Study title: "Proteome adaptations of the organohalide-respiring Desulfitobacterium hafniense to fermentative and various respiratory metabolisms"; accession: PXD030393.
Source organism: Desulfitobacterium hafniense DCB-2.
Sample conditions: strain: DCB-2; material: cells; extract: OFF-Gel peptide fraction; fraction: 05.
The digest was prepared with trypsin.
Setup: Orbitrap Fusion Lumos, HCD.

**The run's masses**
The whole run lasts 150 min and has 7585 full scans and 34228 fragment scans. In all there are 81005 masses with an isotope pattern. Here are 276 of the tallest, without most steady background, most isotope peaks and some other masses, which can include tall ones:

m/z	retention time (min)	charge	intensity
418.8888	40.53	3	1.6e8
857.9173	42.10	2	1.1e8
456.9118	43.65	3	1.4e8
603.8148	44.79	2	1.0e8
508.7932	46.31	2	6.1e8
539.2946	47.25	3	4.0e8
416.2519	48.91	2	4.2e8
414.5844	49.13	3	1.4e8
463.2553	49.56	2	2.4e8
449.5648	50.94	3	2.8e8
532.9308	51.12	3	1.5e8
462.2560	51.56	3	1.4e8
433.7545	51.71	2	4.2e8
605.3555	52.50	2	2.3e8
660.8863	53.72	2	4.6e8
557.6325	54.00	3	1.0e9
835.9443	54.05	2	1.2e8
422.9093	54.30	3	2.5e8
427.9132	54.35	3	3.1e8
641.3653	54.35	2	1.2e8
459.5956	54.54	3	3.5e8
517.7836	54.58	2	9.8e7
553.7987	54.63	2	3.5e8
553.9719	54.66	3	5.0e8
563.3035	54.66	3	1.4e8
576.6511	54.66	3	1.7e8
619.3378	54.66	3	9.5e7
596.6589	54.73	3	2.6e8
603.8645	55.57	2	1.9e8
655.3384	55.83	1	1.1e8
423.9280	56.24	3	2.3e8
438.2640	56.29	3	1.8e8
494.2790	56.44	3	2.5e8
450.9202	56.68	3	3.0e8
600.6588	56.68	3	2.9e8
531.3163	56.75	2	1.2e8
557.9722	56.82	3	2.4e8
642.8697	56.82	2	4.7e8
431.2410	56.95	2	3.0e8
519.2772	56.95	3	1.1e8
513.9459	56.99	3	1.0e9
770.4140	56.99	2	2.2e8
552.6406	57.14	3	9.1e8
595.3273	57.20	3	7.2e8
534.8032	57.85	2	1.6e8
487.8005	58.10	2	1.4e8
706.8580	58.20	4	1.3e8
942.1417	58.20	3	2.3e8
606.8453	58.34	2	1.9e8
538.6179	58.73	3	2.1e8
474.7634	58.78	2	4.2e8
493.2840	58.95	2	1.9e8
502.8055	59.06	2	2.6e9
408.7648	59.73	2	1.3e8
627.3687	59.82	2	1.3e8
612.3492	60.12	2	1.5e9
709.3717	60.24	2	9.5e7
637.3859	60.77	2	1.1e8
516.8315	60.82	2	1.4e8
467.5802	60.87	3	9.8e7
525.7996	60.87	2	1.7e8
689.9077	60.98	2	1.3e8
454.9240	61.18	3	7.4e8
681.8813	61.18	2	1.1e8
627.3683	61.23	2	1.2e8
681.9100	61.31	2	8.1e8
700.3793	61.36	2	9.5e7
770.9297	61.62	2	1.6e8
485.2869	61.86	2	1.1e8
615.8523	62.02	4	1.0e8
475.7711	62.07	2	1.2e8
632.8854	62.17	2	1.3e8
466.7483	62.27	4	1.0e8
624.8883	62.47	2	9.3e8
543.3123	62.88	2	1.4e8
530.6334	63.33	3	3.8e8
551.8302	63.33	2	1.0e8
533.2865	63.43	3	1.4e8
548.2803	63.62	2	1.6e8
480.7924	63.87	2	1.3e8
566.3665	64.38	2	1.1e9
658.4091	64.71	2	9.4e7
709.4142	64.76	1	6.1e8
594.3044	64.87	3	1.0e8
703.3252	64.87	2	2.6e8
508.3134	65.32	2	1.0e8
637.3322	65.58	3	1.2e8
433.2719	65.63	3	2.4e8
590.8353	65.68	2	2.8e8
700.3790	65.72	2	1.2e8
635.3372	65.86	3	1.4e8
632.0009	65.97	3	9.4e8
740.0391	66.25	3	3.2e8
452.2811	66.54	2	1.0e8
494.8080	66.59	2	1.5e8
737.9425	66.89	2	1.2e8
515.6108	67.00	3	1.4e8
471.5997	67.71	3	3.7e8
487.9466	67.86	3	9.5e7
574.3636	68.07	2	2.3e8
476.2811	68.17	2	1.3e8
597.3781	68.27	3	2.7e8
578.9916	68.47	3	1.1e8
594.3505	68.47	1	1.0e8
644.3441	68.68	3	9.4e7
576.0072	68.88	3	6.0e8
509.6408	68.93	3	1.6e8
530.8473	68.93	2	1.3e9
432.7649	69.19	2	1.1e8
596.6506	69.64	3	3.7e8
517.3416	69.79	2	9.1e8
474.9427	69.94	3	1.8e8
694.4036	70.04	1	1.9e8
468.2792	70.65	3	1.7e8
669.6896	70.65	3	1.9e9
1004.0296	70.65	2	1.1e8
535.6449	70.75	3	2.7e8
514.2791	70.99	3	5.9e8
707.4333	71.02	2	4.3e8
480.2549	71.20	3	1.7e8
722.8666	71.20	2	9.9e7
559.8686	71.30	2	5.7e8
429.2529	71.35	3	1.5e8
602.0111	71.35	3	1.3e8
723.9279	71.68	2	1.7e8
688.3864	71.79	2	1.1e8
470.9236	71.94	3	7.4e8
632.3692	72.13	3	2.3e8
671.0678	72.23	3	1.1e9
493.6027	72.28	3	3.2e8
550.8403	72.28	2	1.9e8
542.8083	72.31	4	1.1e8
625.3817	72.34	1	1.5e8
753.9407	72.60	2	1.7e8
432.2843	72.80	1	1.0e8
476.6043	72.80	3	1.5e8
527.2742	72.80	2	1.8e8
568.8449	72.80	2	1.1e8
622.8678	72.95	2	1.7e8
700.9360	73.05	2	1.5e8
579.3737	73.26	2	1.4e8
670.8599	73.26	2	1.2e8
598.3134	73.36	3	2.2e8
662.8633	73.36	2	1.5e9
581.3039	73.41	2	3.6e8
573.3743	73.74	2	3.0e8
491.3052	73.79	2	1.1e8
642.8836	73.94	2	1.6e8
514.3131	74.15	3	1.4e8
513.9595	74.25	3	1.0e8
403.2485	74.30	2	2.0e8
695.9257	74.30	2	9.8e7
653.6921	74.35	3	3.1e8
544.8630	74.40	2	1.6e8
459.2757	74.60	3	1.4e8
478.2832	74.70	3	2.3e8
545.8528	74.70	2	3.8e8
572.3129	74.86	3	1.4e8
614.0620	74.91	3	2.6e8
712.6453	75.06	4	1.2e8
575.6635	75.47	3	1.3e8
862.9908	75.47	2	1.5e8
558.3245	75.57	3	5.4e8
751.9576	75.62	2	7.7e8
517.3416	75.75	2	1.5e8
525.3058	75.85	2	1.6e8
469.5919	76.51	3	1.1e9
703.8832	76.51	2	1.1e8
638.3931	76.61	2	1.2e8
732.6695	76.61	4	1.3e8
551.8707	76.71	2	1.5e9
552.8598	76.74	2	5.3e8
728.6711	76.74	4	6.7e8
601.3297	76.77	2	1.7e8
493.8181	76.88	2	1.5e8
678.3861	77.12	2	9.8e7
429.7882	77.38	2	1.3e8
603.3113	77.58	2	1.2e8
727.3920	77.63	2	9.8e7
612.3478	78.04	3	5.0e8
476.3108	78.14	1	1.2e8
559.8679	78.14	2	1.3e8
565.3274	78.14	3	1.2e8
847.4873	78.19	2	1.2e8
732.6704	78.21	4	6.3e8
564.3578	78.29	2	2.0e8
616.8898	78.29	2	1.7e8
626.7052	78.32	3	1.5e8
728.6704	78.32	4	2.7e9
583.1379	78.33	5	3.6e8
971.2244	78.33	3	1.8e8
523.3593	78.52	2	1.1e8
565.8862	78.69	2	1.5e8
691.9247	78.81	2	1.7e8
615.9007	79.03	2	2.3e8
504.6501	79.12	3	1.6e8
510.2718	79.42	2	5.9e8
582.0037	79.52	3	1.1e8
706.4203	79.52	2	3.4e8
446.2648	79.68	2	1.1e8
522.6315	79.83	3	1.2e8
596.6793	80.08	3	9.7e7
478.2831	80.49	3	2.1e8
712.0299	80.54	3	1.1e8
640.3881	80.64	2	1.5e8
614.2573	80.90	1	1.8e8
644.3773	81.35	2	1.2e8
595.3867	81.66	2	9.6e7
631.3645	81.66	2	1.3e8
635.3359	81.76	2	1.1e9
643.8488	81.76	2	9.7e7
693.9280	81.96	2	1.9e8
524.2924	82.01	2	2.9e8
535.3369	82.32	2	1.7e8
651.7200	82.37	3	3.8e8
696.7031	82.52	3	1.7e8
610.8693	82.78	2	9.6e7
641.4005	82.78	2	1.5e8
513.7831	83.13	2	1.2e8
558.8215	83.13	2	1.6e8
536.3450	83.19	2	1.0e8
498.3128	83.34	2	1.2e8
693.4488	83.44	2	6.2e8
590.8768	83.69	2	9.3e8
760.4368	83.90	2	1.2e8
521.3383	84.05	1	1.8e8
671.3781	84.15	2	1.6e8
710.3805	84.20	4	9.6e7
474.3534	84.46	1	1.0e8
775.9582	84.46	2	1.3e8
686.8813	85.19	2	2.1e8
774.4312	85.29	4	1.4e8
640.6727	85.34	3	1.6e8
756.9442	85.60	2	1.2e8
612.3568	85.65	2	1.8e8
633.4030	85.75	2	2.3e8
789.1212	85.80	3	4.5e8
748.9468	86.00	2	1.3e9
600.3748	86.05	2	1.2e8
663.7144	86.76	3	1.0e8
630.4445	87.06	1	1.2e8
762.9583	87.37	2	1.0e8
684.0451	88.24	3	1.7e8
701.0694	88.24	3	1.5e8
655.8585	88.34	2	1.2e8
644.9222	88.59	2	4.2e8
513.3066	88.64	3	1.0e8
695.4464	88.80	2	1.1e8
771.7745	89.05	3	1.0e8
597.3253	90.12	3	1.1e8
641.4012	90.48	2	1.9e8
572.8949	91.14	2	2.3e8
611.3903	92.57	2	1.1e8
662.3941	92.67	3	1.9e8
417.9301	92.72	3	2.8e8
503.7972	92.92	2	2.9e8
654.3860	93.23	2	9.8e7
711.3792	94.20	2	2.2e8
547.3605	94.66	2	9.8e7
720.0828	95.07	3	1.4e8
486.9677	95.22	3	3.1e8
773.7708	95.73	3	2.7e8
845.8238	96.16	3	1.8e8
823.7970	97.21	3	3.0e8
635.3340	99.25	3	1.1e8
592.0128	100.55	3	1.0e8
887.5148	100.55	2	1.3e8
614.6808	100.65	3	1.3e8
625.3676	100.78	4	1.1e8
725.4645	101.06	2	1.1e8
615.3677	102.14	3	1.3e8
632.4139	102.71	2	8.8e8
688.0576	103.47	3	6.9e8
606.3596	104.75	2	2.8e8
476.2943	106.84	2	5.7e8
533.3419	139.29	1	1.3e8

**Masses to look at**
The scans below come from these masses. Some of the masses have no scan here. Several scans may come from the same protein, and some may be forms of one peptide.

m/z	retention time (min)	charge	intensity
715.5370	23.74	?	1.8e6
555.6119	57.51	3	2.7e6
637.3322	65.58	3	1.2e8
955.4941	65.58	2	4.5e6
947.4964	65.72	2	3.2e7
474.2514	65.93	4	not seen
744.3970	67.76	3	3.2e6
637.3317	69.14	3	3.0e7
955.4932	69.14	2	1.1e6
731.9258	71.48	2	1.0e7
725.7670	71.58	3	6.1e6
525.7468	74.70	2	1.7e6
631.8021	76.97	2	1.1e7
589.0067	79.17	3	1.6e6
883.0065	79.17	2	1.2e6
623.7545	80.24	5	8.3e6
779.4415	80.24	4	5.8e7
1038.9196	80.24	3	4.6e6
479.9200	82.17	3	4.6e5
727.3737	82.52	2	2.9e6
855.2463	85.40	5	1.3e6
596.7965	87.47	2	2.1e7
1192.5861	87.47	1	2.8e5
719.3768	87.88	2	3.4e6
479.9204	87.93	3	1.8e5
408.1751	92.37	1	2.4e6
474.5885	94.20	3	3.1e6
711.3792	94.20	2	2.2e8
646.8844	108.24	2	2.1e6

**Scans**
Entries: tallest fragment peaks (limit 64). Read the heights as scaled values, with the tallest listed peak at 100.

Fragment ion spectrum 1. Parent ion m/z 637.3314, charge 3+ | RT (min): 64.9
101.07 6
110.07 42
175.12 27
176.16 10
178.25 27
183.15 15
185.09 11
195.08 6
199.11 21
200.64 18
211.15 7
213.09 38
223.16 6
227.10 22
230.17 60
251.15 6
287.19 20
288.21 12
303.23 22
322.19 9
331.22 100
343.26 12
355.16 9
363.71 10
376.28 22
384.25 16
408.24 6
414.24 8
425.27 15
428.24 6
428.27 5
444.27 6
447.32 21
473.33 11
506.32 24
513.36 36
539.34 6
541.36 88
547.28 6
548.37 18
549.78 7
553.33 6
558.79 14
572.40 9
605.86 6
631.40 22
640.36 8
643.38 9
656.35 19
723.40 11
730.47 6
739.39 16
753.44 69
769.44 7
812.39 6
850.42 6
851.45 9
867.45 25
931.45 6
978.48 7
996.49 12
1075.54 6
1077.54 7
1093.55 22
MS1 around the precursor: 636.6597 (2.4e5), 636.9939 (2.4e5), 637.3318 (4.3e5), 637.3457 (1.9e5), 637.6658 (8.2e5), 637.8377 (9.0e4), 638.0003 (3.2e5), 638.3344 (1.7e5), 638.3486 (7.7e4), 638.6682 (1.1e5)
Peak labels:
101.07: imm(Q)
110.07: imm(H)
175.12: y1
230.17: intact tag
288.21: y2
303.23: a1
331.22: b1
355.16: int(PEQ)
408.24: y3-NH3
425.27: y3
428.27: b2
513.36: a3
541.36: b3
553.33: y4
640.36: y5
753.44: b5
931.45: y7
Best candidate: [TMT6plex]-TPIPDPEQM[Dioxidation]SQHIR (highly likely, 90%)
Protein: 3-chloro-4-hydroxyphenylacetate reductive dehalogenase (cprA, P81594)

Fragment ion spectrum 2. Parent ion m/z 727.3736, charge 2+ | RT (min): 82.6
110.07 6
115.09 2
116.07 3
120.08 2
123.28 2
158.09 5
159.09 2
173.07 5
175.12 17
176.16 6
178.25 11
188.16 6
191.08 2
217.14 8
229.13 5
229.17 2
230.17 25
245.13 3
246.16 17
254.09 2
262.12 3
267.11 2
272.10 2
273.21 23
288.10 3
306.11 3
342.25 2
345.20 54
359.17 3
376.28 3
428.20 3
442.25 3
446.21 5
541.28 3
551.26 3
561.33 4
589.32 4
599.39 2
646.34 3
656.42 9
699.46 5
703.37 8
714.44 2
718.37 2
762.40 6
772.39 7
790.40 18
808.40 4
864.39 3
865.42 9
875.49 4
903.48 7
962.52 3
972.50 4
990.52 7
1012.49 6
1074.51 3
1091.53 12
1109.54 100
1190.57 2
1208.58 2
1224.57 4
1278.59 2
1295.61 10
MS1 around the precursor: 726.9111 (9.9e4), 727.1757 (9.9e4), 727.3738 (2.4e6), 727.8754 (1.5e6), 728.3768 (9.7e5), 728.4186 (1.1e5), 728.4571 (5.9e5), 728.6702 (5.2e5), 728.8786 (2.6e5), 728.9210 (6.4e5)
Peak labels:
120.08: imm(F)
158.09: y1-NH3
159.09: imm(W)
175.12: y1
217.14: int(PF-CO)
229.13: y2-NH3
230.17: intact tag
245.13: int(PF)
246.16: y2
262.12: int(FGG)
288.10: int(SW[Dioxidation]-H2O)
306.11: int(SW[Dioxidation])
345.20: b1
359.17: int(PFGG)
442.25: b2
446.21: int(PFGGS)
551.26: y4
561.33: a3
589.32: b3
646.34: b4
703.37: b5
718.37: precursor-H2O 2+
762.40: a6
772.39: b6-H2O
790.40: b6
808.40: y7
865.42: y8
875.49: a7
903.48: b7
962.52: a8
972.50: b8-H2O
990.52: b8
1012.49: y9
1091.53: y10-H2O
1109.54: y10
1190.57: b9-H2O
1208.58: b9
Best candidate: [TMT6plex]-DPFGGSISW[Dioxidation]AR (highly likely, 90%)
Protein: 3-chloro-4-hydroxyphenylacetate reductive dehalogenase (cprA, P81594)

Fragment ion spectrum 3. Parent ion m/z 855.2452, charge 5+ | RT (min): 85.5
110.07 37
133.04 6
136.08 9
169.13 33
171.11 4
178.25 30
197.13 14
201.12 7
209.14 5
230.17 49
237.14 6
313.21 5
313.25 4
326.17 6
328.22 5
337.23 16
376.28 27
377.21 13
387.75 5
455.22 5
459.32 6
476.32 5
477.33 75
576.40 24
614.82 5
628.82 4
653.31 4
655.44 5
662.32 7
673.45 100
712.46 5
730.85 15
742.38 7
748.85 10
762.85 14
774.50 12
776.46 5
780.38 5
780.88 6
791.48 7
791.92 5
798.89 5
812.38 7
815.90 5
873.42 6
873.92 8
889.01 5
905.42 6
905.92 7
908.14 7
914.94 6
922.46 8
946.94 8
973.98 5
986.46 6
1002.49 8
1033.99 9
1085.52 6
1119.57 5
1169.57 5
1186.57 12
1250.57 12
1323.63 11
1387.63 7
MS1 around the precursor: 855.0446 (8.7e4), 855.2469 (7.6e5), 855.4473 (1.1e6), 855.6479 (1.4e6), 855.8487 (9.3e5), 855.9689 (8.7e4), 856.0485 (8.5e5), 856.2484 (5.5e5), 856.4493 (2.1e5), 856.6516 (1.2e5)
Peak labels:
110.07: imm(H)
133.04: imm(C(cam))
136.08: imm(Y)
169.13: int(PV-CO)
171.11: int(VA)
197.13: int(PV)
201.12: int(TV)
209.14: int(HV-CO)
230.17: intact tag
237.14: int(HV)
326.17: int(PVE)
328.22: y4-H2O 2+
337.23: y4 2+
376.28: y1
377.21: b1
387.75: y5 2+
455.22: int(PVEE)
459.32: y2-H2O
477.33: y2
576.40: y3
655.44: y4-H2O
673.45: y4
762.85: b10 2+
774.50: y5
812.38: b11 2+
905.42: b13 2+
905.92: b13 2+ iso1
922.46: b6-CH4SO
946.94: b14-H2O 2+
986.46: b6
1033.99: b16 2+
1085.52: b7-CH4SO
1186.57: b8-CH4SO
1250.57: b8
1323.63: b9-CH4SO
1387.63: b9
Best candidate: [TMT6plex]-M[Oxidation]PEYGYYTHHVADTVGLM[Oxidation]TK[TMT6plex]PVEEC[Carbamidomethyl]VTPVTK[TMT6plex] (highly likely, 90%)
Protein: 3-chloro-4-hydroxyphenylacetate reductive dehalogenase (cprA, P81594)

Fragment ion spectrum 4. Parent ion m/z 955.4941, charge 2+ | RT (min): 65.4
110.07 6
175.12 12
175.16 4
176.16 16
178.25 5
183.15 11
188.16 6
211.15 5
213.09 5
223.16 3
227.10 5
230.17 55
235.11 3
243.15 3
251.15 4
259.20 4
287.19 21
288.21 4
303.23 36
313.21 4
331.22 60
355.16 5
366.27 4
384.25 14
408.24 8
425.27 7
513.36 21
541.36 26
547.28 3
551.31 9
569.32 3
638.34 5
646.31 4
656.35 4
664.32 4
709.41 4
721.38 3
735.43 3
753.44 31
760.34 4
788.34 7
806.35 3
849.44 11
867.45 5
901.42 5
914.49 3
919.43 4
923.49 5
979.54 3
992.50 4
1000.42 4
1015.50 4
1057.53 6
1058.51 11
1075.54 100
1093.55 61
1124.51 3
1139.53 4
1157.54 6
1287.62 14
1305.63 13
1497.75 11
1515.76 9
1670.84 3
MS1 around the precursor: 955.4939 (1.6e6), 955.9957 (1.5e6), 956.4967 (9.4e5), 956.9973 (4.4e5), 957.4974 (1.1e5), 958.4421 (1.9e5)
Peak labels: no assignments
Best candidate: not identified

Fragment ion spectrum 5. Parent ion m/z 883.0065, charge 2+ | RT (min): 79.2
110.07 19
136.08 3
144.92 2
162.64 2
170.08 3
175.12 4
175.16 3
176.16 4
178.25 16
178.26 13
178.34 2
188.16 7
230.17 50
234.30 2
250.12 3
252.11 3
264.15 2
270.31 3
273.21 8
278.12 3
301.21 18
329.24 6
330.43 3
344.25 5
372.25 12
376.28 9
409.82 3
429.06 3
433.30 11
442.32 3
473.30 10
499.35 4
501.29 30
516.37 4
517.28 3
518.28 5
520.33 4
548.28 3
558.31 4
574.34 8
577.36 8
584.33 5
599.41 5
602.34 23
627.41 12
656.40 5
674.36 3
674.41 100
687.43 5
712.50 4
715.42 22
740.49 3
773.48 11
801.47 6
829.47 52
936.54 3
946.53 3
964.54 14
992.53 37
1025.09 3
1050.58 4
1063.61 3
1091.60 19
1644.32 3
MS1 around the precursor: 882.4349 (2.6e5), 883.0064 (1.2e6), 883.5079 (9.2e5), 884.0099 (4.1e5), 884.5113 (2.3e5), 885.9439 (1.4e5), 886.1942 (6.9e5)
Peak labels:
136.08: imm(Y)
230.17: intact tag
250.12: int(NY-CO)
273.21: a1
278.12: int(NY)
301.21: b1
344.25: a2
372.25: b2
376.28: y1
433.30: y2
473.30: a3
501.29: b3
517.28: y8-NH3 2+
520.33: y3
574.34: a4
577.36: y4
584.33: b4-H2O
602.34: b4
656.40: y5-H2O
674.41: y5
687.43: a5
715.42: b5
773.48: y6
801.47: a6
829.47: b6
936.54: y7
964.54: a7
992.53: b7
1050.58: y8
1063.61: a8
1091.60: b8
Best candidate: [TMT6plex]-AAETLNYVPGSGK[TMT6plex] (almost certain, 99%)
Protein: 3-chloro-4-hydroxyphenylacetate reductive dehalogenase (cprA, P81594)

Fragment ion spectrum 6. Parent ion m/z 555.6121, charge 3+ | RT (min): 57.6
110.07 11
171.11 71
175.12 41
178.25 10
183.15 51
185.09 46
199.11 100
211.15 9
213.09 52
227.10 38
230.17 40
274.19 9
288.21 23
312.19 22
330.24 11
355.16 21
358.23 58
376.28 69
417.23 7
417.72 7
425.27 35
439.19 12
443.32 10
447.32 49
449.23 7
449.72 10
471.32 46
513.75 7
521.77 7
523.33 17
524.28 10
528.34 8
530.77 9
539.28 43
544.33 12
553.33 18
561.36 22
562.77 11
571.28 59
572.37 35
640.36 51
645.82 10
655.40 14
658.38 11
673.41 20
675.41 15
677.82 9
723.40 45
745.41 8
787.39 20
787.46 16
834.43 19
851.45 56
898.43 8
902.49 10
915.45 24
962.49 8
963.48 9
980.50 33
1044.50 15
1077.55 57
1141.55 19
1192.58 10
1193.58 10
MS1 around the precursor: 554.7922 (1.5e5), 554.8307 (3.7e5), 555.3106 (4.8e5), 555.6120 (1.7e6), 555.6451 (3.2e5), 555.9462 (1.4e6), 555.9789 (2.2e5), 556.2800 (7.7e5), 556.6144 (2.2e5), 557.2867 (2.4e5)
Relative to scan 1, the neutral mass is about 245.16 Da lighter. Recurring here: scan 1's y1, y2, y3, y4 and y5.
Peak labels:
110.07: imm(H)
171.11: a2
175.12: y1
199.11: b2
288.21: y2
312.19: b3
355.16: int(PEQ)
425.27: y3
439.19: int(PDPE)
449.23: y7-H2O 2+
449.72: y7-NH3 2+
513.75: y8-H2O 2+
524.28: b5
539.28: y9-CH4SO 2+
553.33: y4
562.77: y9-NH3 2+
571.28: y9 2+
640.36: y5
723.40: y6-CH4SO
787.39: y6
851.45: y7-CH4SO
898.43: y7-NH3
915.45: y7
980.50: y8-CH4SO
1044.50: y8
1077.55: y9-CH4SO
1141.55: y9
1192.58: y10-CH4SO
1193.58: y10-CH4SO iso1
Best candidate: TPIPDPEQM[Oxidation]SQHIR (almost certain, 99%)
Protein: 3-chloro-4-hydroxyphenylacetate reductive dehalogenase (cprA, P81594)

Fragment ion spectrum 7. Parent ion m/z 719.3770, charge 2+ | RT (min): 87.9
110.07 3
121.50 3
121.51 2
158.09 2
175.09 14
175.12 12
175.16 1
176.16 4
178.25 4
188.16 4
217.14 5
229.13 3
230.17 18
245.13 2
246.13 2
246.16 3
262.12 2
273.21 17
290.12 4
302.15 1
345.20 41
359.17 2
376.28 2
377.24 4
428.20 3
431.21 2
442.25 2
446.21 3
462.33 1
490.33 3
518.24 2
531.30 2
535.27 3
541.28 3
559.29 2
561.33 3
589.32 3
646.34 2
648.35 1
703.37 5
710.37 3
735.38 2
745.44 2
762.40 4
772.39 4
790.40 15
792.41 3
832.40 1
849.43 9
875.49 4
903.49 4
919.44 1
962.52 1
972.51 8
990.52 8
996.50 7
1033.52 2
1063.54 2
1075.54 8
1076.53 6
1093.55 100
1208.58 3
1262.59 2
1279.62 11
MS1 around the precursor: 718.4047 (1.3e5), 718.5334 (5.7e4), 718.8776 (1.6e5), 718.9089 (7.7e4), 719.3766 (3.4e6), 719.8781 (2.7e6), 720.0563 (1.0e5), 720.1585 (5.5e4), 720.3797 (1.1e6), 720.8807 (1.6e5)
Relative to scan 2, the neutral mass is about 15.99 Da lighter. Shared peaks include scan 2's b3, b4, b5, b6, b7, b8, y1 and y2. Shifted by that mass: scan 2's y4 to 535.27, y7 to 792.41, y8 to 849.43, y9 to 996.50, y10 to 1093.55.
Peak labels:
158.09: y1-NH3
175.12: y1
217.14: int(PF-CO)
229.13: y2-NH3
230.17: intact tag
245.13: int(PF)
246.16: y2
262.12: int(FGG)
290.12: int(SW[Oxidation])
302.15: int(PFG)
345.20: b1
359.17: int(PFGG)
431.21: y3-NH3
442.25: b2
446.21: int(PFGGS)
518.24: y4-NH3
535.27: y4
559.29: int(PFGGSI)
561.33: a3
589.32: b3
646.34: b4
648.35: y5
703.37: b5
710.37: precursor-H2O 2+
735.38: y6
762.40: a6
772.39: b6-H2O
790.40: b6
792.41: y7
832.40: y8-NH3
849.43: y8
875.49: a7
903.49: b7
962.52: a8
972.51: b8-H2O
990.52: b8
996.50: y9
1075.54: y10-H2O
1076.53: y10-NH3
1093.55: y10
Best candidate: [TMT6plex]-DPFGGSISW[Oxidation]AR (highly likely, 90%)
Protein: 3-chloro-4-hydroxyphenylacetate reductive dehalogenase (cprA, P81594)

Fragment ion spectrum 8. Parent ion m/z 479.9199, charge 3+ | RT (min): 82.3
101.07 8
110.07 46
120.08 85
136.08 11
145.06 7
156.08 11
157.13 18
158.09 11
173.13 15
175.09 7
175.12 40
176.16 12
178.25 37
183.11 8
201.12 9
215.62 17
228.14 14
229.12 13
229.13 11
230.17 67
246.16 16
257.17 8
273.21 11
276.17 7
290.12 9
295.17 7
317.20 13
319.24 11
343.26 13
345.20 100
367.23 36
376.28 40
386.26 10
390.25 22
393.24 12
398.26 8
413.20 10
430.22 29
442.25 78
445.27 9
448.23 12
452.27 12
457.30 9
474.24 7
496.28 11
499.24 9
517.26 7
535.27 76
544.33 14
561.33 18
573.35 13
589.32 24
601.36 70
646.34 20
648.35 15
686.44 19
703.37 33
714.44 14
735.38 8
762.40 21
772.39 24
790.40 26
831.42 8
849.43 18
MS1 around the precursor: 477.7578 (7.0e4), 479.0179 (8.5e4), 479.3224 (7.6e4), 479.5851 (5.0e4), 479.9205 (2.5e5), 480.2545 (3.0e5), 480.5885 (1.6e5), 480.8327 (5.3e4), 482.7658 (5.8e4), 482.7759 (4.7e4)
Same neutral mass as scan 7, at another charge, but 6 min earlier. Shared peaks include scan 7's b5, b6, y1, y2, y4, y5, y6 and y8.
Peak labels:
120.08: imm(F)
145.06: int(GS)
158.09: y1-NH3
173.13: int(SI-CO)
175.12: y1
183.11: int(SI-H2O)
201.12: int(SI)
229.13: y2-NH3
230.17: intact tag
246.16: y2
290.12: int(SW[Oxidation])
317.20: a1
345.20: b1
430.22: y3-H2O
442.25: b2
448.23: y3
474.24: precursor-NH3 3+
517.26: y4-H2O
535.27: y4
561.33: a3
589.32: b3
646.34: b4
648.35: y5
703.37: b5
735.38: y6
762.40: a6
772.39: b6-H2O
790.40: b6
831.42: y8-H2O
849.43: y8
Best candidate: [TMT6plex]-DPFGGSISW[Oxidation]AR (highly likely, 90%)
Protein: 3-chloro-4-hydroxyphenylacetate reductive dehalogenase (cprA, P81594)

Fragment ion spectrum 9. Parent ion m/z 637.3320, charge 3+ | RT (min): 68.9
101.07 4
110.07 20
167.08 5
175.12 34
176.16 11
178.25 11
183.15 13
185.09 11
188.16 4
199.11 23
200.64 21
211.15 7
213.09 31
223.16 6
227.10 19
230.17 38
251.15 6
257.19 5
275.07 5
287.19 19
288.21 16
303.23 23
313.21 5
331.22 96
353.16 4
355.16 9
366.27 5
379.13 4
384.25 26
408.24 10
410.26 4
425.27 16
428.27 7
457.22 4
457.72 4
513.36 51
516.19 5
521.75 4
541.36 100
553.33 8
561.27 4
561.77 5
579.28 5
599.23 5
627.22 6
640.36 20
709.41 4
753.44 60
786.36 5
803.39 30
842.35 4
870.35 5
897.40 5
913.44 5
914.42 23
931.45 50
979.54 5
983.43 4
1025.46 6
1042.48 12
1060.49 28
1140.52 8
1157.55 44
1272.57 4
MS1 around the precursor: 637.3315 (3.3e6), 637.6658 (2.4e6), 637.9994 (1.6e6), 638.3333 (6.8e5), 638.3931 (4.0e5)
The same precursor as scan 1, but 4 min later. Shared peaks include that scan's b3, b5, y1, y2, y3, y4, y5 and y7.
Peak labels:
101.07: imm(Q)
110.07: imm(H)
175.12: y1
183.15: int(PI-CO)
185.09: int(PD-CO)
199.11: int(PE-CO)
211.15: int(PI)
213.09: int(PD)
223.16: int(HI-CO)
227.10: int(PE)
230.17: intact tag
251.15: int(HI)
288.21: y2
303.23: a1
331.22: b1
353.16: int(SQH)
355.16: int(PEQ)
379.13: int(QM[Dioxidation]S)
408.24: y3-NH3
410.26: b2-H2O
425.27: y3
428.27: b2
457.22: y7-H2O 2+
457.72: y7-NH3 2+
513.36: a3
516.19: int(M[Dioxidation]SQH)
521.75: y8-H2O 2+
541.36: b3
553.33: y4
579.28: y9 2+
640.36: y5
753.44: b5
786.36: y6-NH3
803.39: y6
913.44: y7-H2O
914.42: y7-NH3
931.45: y7
979.54: b7
1042.48: y8-H2O
1060.49: y8
1140.52: y9-NH3
1157.55: y9
1272.57: y10
Best candidate: [TMT6plex]-TPIPDPEQM[Dioxidation]SQHIR (highly likely, 90%)
Protein: 3-chloro-4-hydroxyphenylacetate reductive dehalogenase (cprA, P81594)

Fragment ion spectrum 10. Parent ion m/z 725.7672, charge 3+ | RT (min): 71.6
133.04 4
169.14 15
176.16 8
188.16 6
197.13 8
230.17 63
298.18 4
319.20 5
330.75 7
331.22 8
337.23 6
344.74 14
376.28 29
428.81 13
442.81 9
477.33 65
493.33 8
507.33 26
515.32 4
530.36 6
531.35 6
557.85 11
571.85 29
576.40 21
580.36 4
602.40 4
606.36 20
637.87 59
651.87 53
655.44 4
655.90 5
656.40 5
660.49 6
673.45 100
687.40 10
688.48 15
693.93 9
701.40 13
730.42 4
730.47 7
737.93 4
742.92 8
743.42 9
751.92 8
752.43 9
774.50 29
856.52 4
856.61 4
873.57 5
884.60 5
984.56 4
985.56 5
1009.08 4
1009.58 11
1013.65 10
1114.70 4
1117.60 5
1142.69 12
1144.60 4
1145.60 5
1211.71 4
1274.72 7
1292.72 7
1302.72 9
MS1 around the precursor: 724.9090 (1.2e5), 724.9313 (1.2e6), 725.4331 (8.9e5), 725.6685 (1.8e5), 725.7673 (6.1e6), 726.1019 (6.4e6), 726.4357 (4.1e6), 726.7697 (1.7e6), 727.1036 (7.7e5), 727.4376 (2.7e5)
Compared with scan 3, the neutral mass is about 2096.91 Da lighter. The peaks in common include that scan's y1, y2, y3, y4, y4 2+ and y5.
Peak labels:
133.04: imm(C(cam))
169.14: int(PV-CO)
197.13: int(PV)
230.17: intact tag
298.18: int(VTP)
331.22: b1
337.23: y4 2+
344.74: b2 2+
376.28: y1
442.81: b4 2+
477.33: y2
507.33: b5 2+
571.85: b6 2+
576.40: y3
651.87: b7 2+
655.44: y4-H2O
660.49: a2
673.45: y4
688.48: b2
701.40: b8 2+
742.92: b9-H2O 2+
743.42: b9-H2O 2+ iso1
751.92: b9 2+
752.43: b9 2+ iso1
774.50: y5
856.61: a4
873.57: y6
884.60: b4
1013.65: b5
1114.70: a6
1142.69: b6
1274.72: a7
1302.72: b7
Best candidate: [TMT6plex]-TK[TMT6plex]PVEEC[Carbamidomethyl]VTPVTK[TMT6plex] (almost certain, 99%)
Protein: 3-chloro-4-hydroxyphenylacetate reductive dehalogenase (cprA, P81594)

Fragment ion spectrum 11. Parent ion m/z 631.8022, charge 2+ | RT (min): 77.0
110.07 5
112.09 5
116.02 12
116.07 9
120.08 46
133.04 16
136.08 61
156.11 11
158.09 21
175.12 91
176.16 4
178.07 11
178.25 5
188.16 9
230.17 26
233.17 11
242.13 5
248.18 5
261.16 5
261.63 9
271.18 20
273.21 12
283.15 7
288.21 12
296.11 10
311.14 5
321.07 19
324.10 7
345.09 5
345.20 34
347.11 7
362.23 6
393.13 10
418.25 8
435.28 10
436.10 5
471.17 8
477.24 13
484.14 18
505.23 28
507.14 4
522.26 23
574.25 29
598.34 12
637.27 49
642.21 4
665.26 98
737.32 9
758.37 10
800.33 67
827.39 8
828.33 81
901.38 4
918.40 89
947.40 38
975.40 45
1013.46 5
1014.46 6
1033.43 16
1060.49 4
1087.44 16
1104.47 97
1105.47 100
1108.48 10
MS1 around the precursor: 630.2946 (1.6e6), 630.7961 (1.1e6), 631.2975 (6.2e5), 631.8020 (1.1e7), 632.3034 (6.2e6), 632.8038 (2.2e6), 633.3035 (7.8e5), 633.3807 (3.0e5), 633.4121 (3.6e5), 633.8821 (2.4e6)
Peak labels:
112.09: imm(R-NH3)
120.08: imm(F)
133.04: imm(C(cam))
136.08: imm(Y)
158.09: y1-NH3
175.12: y1
230.17: intact tag
233.17: int(FL-CO)
261.16: int(FL)
271.18: y2-NH3
283.15: int(YF-CO)
288.21: y2
296.11: int(C[Carbamidomethyl]Y-CO)
311.14: int(YF)
321.07: int(C[Carbamidomethyl]C[Carbamidomethyl])
324.10: int(C[Carbamidomethyl]Y)
345.20: b1
418.25: y3-NH3
435.28: y3
471.17: int(C[Carbamidomethyl]YF)
477.24: a2
484.14: int(C[Carbamidomethyl]C[Carbamidomethyl]Y)
505.23: b2
598.34: y4
637.27: a3
665.26: b3
758.37: y5
800.33: a4
828.33: b4
901.38: y6-NH3
918.40: y6
947.40: a5
975.40: b5
Best candidate: [TMT6plex]-DC[Carbamidomethyl]C[Carbamidomethyl]YFLR (almost certain, 99%)
Protein: 3-chloro-4-hydroxyphenylacetate reductive dehalogenase (cprA, P81594)

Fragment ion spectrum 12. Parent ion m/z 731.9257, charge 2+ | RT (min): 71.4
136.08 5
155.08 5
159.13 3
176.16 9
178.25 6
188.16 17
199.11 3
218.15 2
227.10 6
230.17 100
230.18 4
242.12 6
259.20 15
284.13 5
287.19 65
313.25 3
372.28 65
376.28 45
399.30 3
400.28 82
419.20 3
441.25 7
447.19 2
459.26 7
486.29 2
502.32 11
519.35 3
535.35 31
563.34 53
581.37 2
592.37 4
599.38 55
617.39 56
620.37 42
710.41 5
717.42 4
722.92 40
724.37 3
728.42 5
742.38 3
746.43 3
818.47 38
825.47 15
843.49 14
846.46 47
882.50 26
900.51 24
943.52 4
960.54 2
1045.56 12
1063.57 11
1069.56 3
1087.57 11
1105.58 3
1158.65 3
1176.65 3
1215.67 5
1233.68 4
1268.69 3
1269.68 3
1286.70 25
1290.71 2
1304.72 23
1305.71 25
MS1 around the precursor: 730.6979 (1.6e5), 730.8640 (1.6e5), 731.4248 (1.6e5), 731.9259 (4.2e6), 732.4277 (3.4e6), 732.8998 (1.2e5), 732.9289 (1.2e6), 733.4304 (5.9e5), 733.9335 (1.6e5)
Peak labels: no assignments
Best candidate: no peptide assigned

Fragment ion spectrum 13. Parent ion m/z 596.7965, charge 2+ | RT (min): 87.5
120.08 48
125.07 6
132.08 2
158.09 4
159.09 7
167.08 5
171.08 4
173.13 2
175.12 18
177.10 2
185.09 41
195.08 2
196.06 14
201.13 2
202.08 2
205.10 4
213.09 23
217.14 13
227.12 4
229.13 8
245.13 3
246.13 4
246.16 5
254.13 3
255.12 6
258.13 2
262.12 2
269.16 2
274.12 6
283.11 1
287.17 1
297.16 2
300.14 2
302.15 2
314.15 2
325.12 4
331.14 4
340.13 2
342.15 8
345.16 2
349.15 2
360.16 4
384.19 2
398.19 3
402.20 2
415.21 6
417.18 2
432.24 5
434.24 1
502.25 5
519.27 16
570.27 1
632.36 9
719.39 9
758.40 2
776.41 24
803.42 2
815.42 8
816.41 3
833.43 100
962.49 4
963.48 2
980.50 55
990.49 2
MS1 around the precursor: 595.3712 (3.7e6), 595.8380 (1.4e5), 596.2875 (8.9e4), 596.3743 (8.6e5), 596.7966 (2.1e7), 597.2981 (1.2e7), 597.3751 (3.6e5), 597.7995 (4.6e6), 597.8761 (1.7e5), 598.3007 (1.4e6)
Peak labels:
120.08: imm(F)
158.09: y1-NH3
159.09: imm(W)
173.13: int(SI-CO)
175.12: y1
177.10: int(FG-CO)
185.09: a2
195.08: b2-H2O
201.13: int(SI)
202.08: int(GGS)
205.10: int(FG)
213.09: b2
217.14: int(PF-CO)
229.13: y2-NH3
245.13: int(PF)
246.13: int(SW-CO)
246.16: y2
258.13: int(WA)
262.12: int(FGG)
274.12: int(SW)
302.15: int(PFG)
342.15: b3-H2O
345.16: int(SWA)
349.15: int(FGGS)
360.16: b3
415.21: y3-NH3
417.18: b4
432.24: y3
502.25: y4-NH3
519.27: y4
632.36: y5
719.39: y6
758.40: y7-H2O
776.41: y7
815.42: y8-H2O
816.41: y8-NH3
833.43: y8
962.49: y9-H2O
963.48: y9-NH3
980.50: y9
Best candidate: DPFGGSISWAR (almost certain, 99%)
Protein: 3-chloro-4-hydroxyphenylacetate reductive dehalogenase (cprA, P81594)

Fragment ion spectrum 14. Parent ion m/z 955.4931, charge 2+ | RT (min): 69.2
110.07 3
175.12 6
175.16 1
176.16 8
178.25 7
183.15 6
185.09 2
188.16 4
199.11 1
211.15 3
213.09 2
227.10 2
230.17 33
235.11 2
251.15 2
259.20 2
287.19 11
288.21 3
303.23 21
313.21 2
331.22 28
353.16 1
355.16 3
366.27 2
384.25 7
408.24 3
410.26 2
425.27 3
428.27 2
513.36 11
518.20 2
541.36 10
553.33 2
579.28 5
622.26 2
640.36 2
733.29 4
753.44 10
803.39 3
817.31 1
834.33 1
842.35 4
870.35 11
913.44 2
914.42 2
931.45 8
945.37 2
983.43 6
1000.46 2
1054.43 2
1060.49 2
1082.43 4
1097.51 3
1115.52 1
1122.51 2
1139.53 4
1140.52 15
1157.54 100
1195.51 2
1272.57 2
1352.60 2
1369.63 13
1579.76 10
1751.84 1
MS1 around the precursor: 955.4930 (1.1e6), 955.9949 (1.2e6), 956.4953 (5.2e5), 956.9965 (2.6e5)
Same neutral mass as scan 1, in a different charge state, but 4 min later. The peaks in common include scan 1's b3, b5, y1, y2, y3, y4, y5 and y7.
Peak labels:
110.07: imm(H)
175.12: y1
183.15: int(PI-CO)
185.09: int(PD-CO)
199.11: int(PE-CO)
211.15: int(PI)
213.09: int(PD)
227.10: int(PE)
230.17: intact tag
251.15: int(HI)
288.21: y2
303.23: a1
331.22: b1
353.16: int(SQH)
355.16: int(PEQ)
408.24: y3-NH3
410.26: b2-H2O
425.27: y3
428.27: b2
513.36: a3
518.20: int(PEQM[Dioxidation])
541.36: b3
553.33: y4
579.28: y9 2+
640.36: y5
733.29: int(PEQM[Dioxidation]SQ)
753.44: b5
803.39: y6
913.44: y7-H2O
914.42: y7-NH3
931.45: y7
1060.49: y8
1139.53: y9-H2O
1140.52: y9-NH3
1157.54: y9
1272.57: y10
1352.60: y11-NH3
1369.63: y11
1579.76: y13
Best candidate: [TMT6plex]-TPIPDPEQM[Dioxidation]SQHIR (highly likely, 90%)
Protein: 3-chloro-4-hydroxyphenylacetate reductive dehalogenase (cprA, P81594)

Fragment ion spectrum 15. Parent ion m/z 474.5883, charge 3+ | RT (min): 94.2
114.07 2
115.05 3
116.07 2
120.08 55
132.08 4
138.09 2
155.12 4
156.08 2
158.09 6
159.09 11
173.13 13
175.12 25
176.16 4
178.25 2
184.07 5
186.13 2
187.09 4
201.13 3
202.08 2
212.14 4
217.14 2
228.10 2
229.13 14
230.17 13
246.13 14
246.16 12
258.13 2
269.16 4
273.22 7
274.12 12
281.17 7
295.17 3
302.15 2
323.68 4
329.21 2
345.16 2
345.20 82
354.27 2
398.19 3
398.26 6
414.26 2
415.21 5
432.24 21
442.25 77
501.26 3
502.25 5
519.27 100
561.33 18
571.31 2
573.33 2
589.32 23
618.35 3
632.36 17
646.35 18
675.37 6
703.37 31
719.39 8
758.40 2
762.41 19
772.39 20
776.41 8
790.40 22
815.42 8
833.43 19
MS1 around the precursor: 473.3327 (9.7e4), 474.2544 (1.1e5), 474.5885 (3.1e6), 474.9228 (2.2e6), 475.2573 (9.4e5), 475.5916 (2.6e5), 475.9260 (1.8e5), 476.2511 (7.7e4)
Against scan 13, the neutral mass is about 229.16 Da heavier. Shared peaks include scan 13's y1, y2, y3, y4, y5, y6, y7 and y8. Moved by the same mass: that scan's b2 to 442.25, b3 to 589.32, b4 to 646.35.
Peak labels:
115.05: int(GG)
120.08: imm(F)
158.09: y1-NH3
159.09: imm(W)
173.13: int(SI-CO)
175.12: y1
184.07: int(GGS-H2O)
201.13: int(SI)
202.08: int(GGS)
229.13: y2-NH3
230.17: intact tag
246.13: int(SW-CO)
246.16: y2
258.13: int(WA)
274.12: int(SW)
302.15: int(PFG)
345.16: int(SWA)
345.20: b1
414.26: a2
415.21: y3-NH3
432.24: y3
442.25: b2
501.26: y4-H2O
502.25: y4-NH3
519.27: y4
561.33: a3
571.31: b3-H2O
589.32: b3
618.35: a4
632.36: y5
646.35: b4
675.37: a5
703.37: b5
719.39: y6
758.40: y7-H2O
762.41: a6
772.39: b6-H2O
776.41: y7
790.40: b6
815.42: y8-H2O
833.43: y8
Best candidate: [TMT6plex]-DPFGGSISWAR (almost certain, 99%)
Protein: 3-chloro-4-hydroxyphenylacetate reductive dehalogenase (cprA, P81594)

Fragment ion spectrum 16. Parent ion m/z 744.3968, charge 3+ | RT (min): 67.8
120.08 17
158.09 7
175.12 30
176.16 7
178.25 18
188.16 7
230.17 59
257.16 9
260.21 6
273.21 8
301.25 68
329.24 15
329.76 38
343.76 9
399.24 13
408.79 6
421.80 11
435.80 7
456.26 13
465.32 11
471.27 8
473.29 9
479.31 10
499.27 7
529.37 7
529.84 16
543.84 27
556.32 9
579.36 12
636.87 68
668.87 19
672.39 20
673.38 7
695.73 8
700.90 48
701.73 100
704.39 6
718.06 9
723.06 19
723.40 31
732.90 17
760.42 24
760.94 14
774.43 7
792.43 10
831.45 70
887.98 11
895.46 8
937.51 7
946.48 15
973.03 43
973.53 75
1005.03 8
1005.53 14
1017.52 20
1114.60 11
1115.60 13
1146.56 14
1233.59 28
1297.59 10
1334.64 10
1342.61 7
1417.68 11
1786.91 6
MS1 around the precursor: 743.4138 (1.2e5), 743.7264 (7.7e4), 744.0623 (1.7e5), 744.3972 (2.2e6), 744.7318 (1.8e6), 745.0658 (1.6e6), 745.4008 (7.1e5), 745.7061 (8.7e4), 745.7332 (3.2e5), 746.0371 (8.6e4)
Peak labels:
120.08: imm(F)
158.09: y1-NH3
175.12: y1
230.17: intact tag
257.16: y2-NH3
301.25: a1
329.24: b1
343.76: b2 2+
456.26: y4-NH3
473.29: y4
556.32: y5-CH4SO
668.87: b8 2+
704.39: b9 2+
723.06: precursor-CH4SO 3+
723.40: precursor-CH4SO 3+ iso1
732.90: b10 2+
831.45: y8-CH4SO
895.46: y8
946.48: y9-CH4SO
1017.52: y10-CH4SO
1146.56: y11-CH4SO
1233.59: y12-CH4SO
1297.59: y12
1334.64: y13-CH4SO
Best candidate: [TMT6plex]-VK[TMT6plex]M[Oxidation]TSEADAGFM[Oxidation]QAVR (almost certain, 99%)
Protein: 3-chloro-4-hydroxyphenylacetate reductive dehalogenase (cprA, P81594)

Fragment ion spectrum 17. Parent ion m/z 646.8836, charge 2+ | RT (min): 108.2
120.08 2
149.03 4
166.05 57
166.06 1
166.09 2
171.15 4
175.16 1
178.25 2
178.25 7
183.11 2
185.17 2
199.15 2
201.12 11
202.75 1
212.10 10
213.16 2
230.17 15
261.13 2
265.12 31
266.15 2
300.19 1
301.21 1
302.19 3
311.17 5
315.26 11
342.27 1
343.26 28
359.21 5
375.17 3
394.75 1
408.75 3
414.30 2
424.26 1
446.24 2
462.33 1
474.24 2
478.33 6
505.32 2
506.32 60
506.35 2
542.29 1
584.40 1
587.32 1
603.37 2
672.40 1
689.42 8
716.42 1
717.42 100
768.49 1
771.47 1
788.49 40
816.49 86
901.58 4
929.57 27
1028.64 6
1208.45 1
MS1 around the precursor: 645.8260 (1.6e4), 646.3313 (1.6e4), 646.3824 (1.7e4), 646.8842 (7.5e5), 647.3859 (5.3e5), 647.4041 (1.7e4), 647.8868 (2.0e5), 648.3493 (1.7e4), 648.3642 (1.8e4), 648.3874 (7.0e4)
Peak labels:
166.05: y1
171.15: int(VV-CO)
185.17: int(VI-CO)
199.15: int(VV)
201.12: y2-CH4SO
212.10: int(PN)
213.16: int(VI)
230.17: intact tag
261.13: int(YP)
265.12: y2
300.19: y3-CH4SO
311.17: int(PNV)
315.26: a1
343.26: b1
375.17: int(YPN)
424.26: int(PNVI)
474.24: int(YPNV)
478.33: a2
506.32: b2
603.37: b3
689.42: a4
717.42: b4
788.49: a5
816.49: b5
901.58: a6
929.57: b6
1028.64: b7
Best candidate: [TMT6plex]-IYPNVIVVM[Oxidation] (almost certain, 99%)
Protein: 3-chloro-4-hydroxyphenylacetate reductive dehalogenase (cprA, P81594)

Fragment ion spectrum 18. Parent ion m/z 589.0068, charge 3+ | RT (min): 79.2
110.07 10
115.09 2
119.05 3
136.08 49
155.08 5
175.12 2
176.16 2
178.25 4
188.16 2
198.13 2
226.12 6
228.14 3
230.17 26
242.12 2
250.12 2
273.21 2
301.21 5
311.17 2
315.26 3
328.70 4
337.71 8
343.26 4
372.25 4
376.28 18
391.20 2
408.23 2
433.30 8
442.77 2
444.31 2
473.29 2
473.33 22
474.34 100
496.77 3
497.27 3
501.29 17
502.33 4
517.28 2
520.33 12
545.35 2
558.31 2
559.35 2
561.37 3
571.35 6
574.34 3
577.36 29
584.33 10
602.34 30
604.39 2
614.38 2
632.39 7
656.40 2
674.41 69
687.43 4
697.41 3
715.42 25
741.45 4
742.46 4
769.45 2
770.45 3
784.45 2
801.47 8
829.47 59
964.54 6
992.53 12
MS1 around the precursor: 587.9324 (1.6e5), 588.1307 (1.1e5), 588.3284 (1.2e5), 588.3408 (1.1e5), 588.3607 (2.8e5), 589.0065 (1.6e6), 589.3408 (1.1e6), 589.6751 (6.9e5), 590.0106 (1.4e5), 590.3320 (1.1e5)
Same neutral mass as scan 5, in a different charge state and at about the same time. Shared peaks include scan 5's b5, b6, b7, y1, y2, y3, y4 and y5.
Peak labels:
136.08: imm(Y)
155.08: int(PG)
228.14: int(LN)
230.17: intact tag
242.12: int(PGS)
273.21: a1
301.21: b1
328.70: y5-H2O 2+
337.71: y5 2+
372.25: b2
376.28: y1
391.20: int(LNY)
433.30: y2
473.29: a3
501.29: b3
517.28: y8-NH3 2+
520.33: y3
559.35: y4-H2O
574.34: a4
577.36: y4
584.33: b4-H2O
602.34: b4
656.40: y5-H2O
674.41: y5
687.43: a5
697.41: b5-H2O
715.42: b5
801.47: a6
829.47: b6
964.54: a7
992.53: b7
Best candidate: [TMT6plex]-AAETLNYVPGSGK[TMT6plex] (almost certain, 99%)
Protein: 3-chloro-4-hydroxyphenylacetate reductive dehalogenase (cprA, P81594)

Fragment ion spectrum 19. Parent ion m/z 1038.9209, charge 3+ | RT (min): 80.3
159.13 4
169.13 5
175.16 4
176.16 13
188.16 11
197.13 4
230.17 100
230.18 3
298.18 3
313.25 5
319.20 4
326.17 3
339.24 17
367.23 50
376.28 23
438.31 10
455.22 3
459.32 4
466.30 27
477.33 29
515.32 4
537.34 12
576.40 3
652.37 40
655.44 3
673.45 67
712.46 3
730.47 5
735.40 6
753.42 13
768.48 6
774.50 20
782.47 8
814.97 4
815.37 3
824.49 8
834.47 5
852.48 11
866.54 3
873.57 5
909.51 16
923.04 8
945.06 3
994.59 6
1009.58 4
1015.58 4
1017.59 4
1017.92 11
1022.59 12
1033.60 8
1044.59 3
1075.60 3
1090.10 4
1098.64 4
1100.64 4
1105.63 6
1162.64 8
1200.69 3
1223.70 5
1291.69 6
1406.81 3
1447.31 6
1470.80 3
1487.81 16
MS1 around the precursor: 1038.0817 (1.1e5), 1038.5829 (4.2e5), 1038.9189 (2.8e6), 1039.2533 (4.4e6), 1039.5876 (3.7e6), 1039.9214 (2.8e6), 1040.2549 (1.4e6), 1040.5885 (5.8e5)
Relative to scan 3, the neutral mass is about 1157.45 Da lighter. Recurring here: that scan's y1, y2, y3, y4 and y5.
Peak labels:
169.13: int(PV-CO)
197.13: int(PV)
230.17: intact tag
298.18: int(VTP)
326.17: int(PVE)
339.24: a1
367.23: b1
376.28: y1
438.31: a2
455.22: int(PVEE)
459.32: y2-H2O
466.30: b2
477.33: y2
537.34: b3
576.40: y3
652.37: b4
655.44: y4-H2O
673.45: y4
735.40: b5-H2O
753.42: b5
774.50: y5
824.49: a6
834.47: b6-H2O
852.48: b6
873.57: y6
909.51: b7
923.04: y12 2+
994.59: a8
1015.58: y7-H2O
1017.59: precursor-CH4SO 3+
1017.92: precursor-CH4SO 3+ iso1
1022.59: b8
1033.60: y7
1105.63: b9-CH4SO
1162.64: y8
1291.69: y9
1487.81: y11
Best candidate: [TMT6plex]-HVADTVGLM[Oxidation]TK[TMT6plex]PVEEC[Carbamidomethyl]VTPVTK[TMT6plex] (almost certain, 99%)
Protein: 3-chloro-4-hydroxyphenylacetate reductive dehalogenase (cprA, P81594)

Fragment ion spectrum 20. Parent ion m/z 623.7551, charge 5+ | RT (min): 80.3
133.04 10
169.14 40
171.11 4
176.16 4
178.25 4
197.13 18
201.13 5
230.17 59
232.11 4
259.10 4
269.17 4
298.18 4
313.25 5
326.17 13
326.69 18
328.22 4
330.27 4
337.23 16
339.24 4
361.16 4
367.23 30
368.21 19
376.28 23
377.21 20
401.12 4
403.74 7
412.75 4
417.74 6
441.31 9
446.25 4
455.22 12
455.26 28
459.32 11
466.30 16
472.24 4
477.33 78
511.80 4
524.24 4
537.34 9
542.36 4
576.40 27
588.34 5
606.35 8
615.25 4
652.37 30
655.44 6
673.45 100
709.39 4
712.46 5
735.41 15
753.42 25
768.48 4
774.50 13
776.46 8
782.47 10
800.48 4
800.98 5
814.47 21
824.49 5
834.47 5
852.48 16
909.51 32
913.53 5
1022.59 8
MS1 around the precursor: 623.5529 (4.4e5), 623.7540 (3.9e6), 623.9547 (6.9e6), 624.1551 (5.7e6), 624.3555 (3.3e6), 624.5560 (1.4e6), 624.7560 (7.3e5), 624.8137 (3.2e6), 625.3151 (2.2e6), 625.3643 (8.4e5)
The same neutral mass as scan 19, at another charge and at about the same time. Shared peaks include that scan's b6, b7, b8, y1, y2, y3, y4 and y5.
Peak labels:
133.04: imm(C(cam))
169.14: int(PV-CO)
171.11: int(VA)
197.13: int(PV)
201.13: int(TV)
230.17: intact tag
259.10: int(EE)
269.17: b3 2+
298.18: int(VTP)
326.17: int(PVE)
326.69: b4 2+
328.22: y4-H2O 2+
337.23: y4 2+
339.24: a1
361.16: int(C[Carbamidomethyl]VT)
367.23: b1
368.21: b5-H2O 2+
376.28: y1
377.21: b5 2+
417.74: b6-H2O 2+
446.25: b7-H2O 2+
455.22: int(PVEE)
455.26: b7 2+
459.32: y2-H2O
466.30: b2
477.33: y2
511.80: b8 2+
537.34: b3
576.40: y3
588.34: int(M[Oxidation]TK[TMT6plex]-H2O)
606.35: int(M[Oxidation]TK[TMT6plex])
615.25: int(PVEEC[Carbamidomethyl])
652.37: b4
655.44: y4-H2O
673.45: y4
735.41: b5-H2O
753.42: b5
774.50: y5
814.47: b11 2+
824.49: a6
834.47: b6-H2O
852.48: b6
909.51: b7
1022.59: b8
Best candidate: [TMT6plex]-HVADTVGLM[Oxidation]TK[TMT6plex]PVEEC[Carbamidomethyl]VTPVTK[TMT6plex] (almost certain, 98%)
Protein: 3-chloro-4-hydroxyphenylacetate reductive dehalogenase (cprA, P81594)

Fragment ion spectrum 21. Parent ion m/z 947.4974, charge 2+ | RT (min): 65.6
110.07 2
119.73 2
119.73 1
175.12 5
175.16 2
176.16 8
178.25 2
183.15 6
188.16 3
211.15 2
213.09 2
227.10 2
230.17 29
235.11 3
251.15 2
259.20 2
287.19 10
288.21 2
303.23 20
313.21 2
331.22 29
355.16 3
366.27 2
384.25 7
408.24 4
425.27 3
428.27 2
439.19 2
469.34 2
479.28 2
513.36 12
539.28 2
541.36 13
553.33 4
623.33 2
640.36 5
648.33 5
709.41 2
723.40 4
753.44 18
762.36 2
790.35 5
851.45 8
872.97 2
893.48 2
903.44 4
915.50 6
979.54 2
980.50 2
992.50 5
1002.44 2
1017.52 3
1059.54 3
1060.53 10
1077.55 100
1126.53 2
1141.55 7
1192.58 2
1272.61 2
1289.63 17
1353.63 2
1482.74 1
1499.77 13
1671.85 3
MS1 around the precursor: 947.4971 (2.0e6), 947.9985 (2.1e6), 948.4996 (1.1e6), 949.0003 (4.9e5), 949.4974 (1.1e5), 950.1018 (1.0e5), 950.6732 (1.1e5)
Compared with scan 6, this peptide measures about 229.17 Da heavier. The peaks in common include that scan's y1, y2, y3, y4, y5 and y9. Moved by the same mass: scan 6's b2 to 428.27, b3 to 541.36, b5 to 753.44.
Peak labels:
110.07: imm(H)
175.12: y1
230.17: intact tag
288.21: y2
303.23: a1
331.22: b1
355.16: int(PEQ)
408.24: y3-NH3
425.27: y3
428.27: b2
439.19: int(PDPE)
513.36: a3
541.36: b3
553.33: y4
623.33: y5-NH3
640.36: y5
723.40: y6-CH4SO
753.44: b5
851.45: y7-CH4SO
915.50: precursor-CH4SO 2+
979.54: b7
980.50: y8-CH4SO
1077.55: y9-CH4SO
1141.55: y9
1192.58: y10-CH4SO
1289.63: y11-CH4SO
1353.63: y11
1499.77: y13-CH4SO
Best candidate: [TMT6plex]-TPIPDPEQM[Oxidation]SQHIR (almost certain, 99%)
Protein: 3-chloro-4-hydroxyphenylacetate reductive dehalogenase (cprA, P81594)

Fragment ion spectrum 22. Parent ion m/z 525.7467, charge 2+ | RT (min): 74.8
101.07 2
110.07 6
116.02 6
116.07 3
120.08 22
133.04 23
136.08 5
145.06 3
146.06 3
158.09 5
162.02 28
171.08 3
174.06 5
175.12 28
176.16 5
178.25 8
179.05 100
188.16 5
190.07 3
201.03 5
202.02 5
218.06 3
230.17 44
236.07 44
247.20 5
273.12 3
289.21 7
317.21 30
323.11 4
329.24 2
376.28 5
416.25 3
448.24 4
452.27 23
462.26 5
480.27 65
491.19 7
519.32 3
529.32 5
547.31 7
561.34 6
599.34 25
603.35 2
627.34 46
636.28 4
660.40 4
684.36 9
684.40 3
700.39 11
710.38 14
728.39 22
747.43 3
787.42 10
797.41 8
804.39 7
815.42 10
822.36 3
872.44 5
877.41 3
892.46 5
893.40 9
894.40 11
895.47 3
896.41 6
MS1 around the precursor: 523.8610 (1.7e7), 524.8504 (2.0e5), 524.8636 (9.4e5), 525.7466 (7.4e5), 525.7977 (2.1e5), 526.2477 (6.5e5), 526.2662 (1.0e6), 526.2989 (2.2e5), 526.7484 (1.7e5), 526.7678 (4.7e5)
Peak labels:
120.08: imm(F)
133.04: imm(C(cam))
136.08: imm(Y)
145.06: int(SG)
179.05: y1
218.06: y2-H2O
230.17: intact tag
236.07: y2
289.21: a1
317.21: b1
323.11: y3
452.27: a2
462.26: b2-H2O
480.27: b2
599.34: a3
627.34: b3
700.39: a4
710.38: b4-H2O
728.39: b4
787.42: a5
797.41: b5-H2O
815.42: b5
872.44: b6
Best candidate: [TMT6plex]-SYFTSGC[Carbamidomethyl] (almost certain, 99%)
Protein: 3-chloro-4-hydroxyphenylacetate reductive dehalogenase (cprA, P81594)

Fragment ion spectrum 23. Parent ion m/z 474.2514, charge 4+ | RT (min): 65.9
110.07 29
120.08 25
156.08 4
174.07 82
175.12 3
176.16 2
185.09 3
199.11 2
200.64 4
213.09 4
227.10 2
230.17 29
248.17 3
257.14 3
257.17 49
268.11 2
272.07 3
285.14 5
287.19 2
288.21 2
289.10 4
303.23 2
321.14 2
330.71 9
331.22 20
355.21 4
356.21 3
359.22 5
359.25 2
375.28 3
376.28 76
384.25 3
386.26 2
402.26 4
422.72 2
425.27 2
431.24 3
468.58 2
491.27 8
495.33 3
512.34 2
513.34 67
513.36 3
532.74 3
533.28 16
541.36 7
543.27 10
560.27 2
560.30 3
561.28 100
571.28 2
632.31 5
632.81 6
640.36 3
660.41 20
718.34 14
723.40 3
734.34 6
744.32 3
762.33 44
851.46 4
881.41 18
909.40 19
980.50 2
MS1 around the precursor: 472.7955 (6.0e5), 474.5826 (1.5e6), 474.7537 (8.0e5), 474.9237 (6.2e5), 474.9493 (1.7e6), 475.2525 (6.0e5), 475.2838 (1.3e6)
The same neutral mass as scan 21, in a different charge state and at about the same time. The peaks in common include scan 21's b1, b3, y1, y2, y3 and y5.
Peak labels:
110.07: imm(H)
175.12: y1
230.17: intact tag
288.21: y2
303.23: a1
331.22: b1
425.27: y3
513.36: a3
541.36: b3
571.28: y9 2+
640.36: y5
723.40: y6-CH4SO
851.46: y7-CH4SO
980.50: y8-CH4SO
Best candidate: [TMT6plex]-TPIPDPEQM[Oxidation]SQHIR (highly likely, 90%)
Protein: 3-chloro-4-hydroxyphenylacetate reductive dehalogenase (cprA, P81594)

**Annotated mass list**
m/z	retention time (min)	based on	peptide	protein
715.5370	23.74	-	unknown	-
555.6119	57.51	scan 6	TPIPDPEQM[Oxidation]SQHIR	cprA
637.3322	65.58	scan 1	[TMT6plex]-TPIPDPEQM[Dioxidation]SQHIR	cprA
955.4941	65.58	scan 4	unknown	-
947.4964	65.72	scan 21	[TMT6plex]-TPIPDPEQM[Oxidation]SQHIR	cprA
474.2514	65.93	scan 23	[TMT6plex]-TPIPDPEQM[Oxidation]SQHIR	cprA
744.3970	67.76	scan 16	[TMT6plex]-VK[TMT6plex]M[Oxidation]TSEADAGFM[Oxidation]QAVR	cprA
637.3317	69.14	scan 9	[TMT6plex]-TPIPDPEQM[Dioxidation]SQHIR	cprA
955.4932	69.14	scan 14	[TMT6plex]-TPIPDPEQM[Dioxidation]SQHIR	cprA
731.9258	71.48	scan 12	unknown	-
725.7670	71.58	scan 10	[TMT6plex]-TK[TMT6plex]PVEEC[Carbamidomethyl]VTPVTK[TMT6plex]	cprA
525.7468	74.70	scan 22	[TMT6plex]-SYFTSGC[Carbamidomethyl]	cprA
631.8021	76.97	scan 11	[TMT6plex]-DC[Carbamidomethyl]C[Carbamidomethyl]YFLR	cprA
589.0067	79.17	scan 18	[TMT6plex]-AAETLNYVPGSGK[TMT6plex]	cprA
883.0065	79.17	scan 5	[TMT6plex]-AAETLNYVPGSGK[TMT6plex]	cprA
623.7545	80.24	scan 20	[TMT6plex]-HVADTVGLM[Oxidation]TK[TMT6plex]PVEEC[Carbamidomethyl]VTPVTK[TMT6plex]	cprA
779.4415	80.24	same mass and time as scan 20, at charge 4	[TMT6plex]-HVADTVGLM[Oxidation]TK[TMT6plex]PVEEC[Carbamidomethyl]VTPVTK[TMT6plex]	cprA
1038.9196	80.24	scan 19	[TMT6plex]-HVADTVGLM[Oxidation]TK[TMT6plex]PVEEC[Carbamidomethyl]VTPVTK[TMT6plex]	cprA
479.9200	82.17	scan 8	[TMT6plex]-DPFGGSISW[Oxidation]AR	cprA
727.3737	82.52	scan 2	[TMT6plex]-DPFGGSISW[Dioxidation]AR	cprA
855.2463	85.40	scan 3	[TMT6plex]-M[Oxidation]PEYGYYTHHVADTVGLM[Oxidation]TK[TMT6plex]PVEEC[Carbamidomethyl]VTPVTK[TMT6plex]	cprA
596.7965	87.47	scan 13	DPFGGSISWAR	cprA
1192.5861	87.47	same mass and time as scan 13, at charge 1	DPFGGSISWAR	cprA
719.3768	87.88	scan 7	[TMT6plex]-DPFGGSISW[Oxidation]AR	cprA
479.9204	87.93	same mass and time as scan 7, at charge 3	[TMT6plex]-DPFGGSISW[Oxidation]AR	cprA
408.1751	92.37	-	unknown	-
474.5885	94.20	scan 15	[TMT6plex]-DPFGGSISWAR	cprA
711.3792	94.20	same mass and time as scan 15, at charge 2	[TMT6plex]-DPFGGSISWAR	cprA
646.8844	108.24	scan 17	[TMT6plex]-IYPNVIVVM[Oxidation]	cprA

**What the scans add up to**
- Scans 1, 2, 3, 5, 6, 7, 8, 9, 10, 11, 13, 14, 15, 16, 17, 18, 19, 20, 21, 22 and 23: 10 peptides of 3-chloro-4-hydroxyphenylacetate reductive dehalogenase (cprA, P81594). These scans cover residues 42-54, 89-104, 122-132, 150-170, 179-218 and 243-249 of its 445 residues.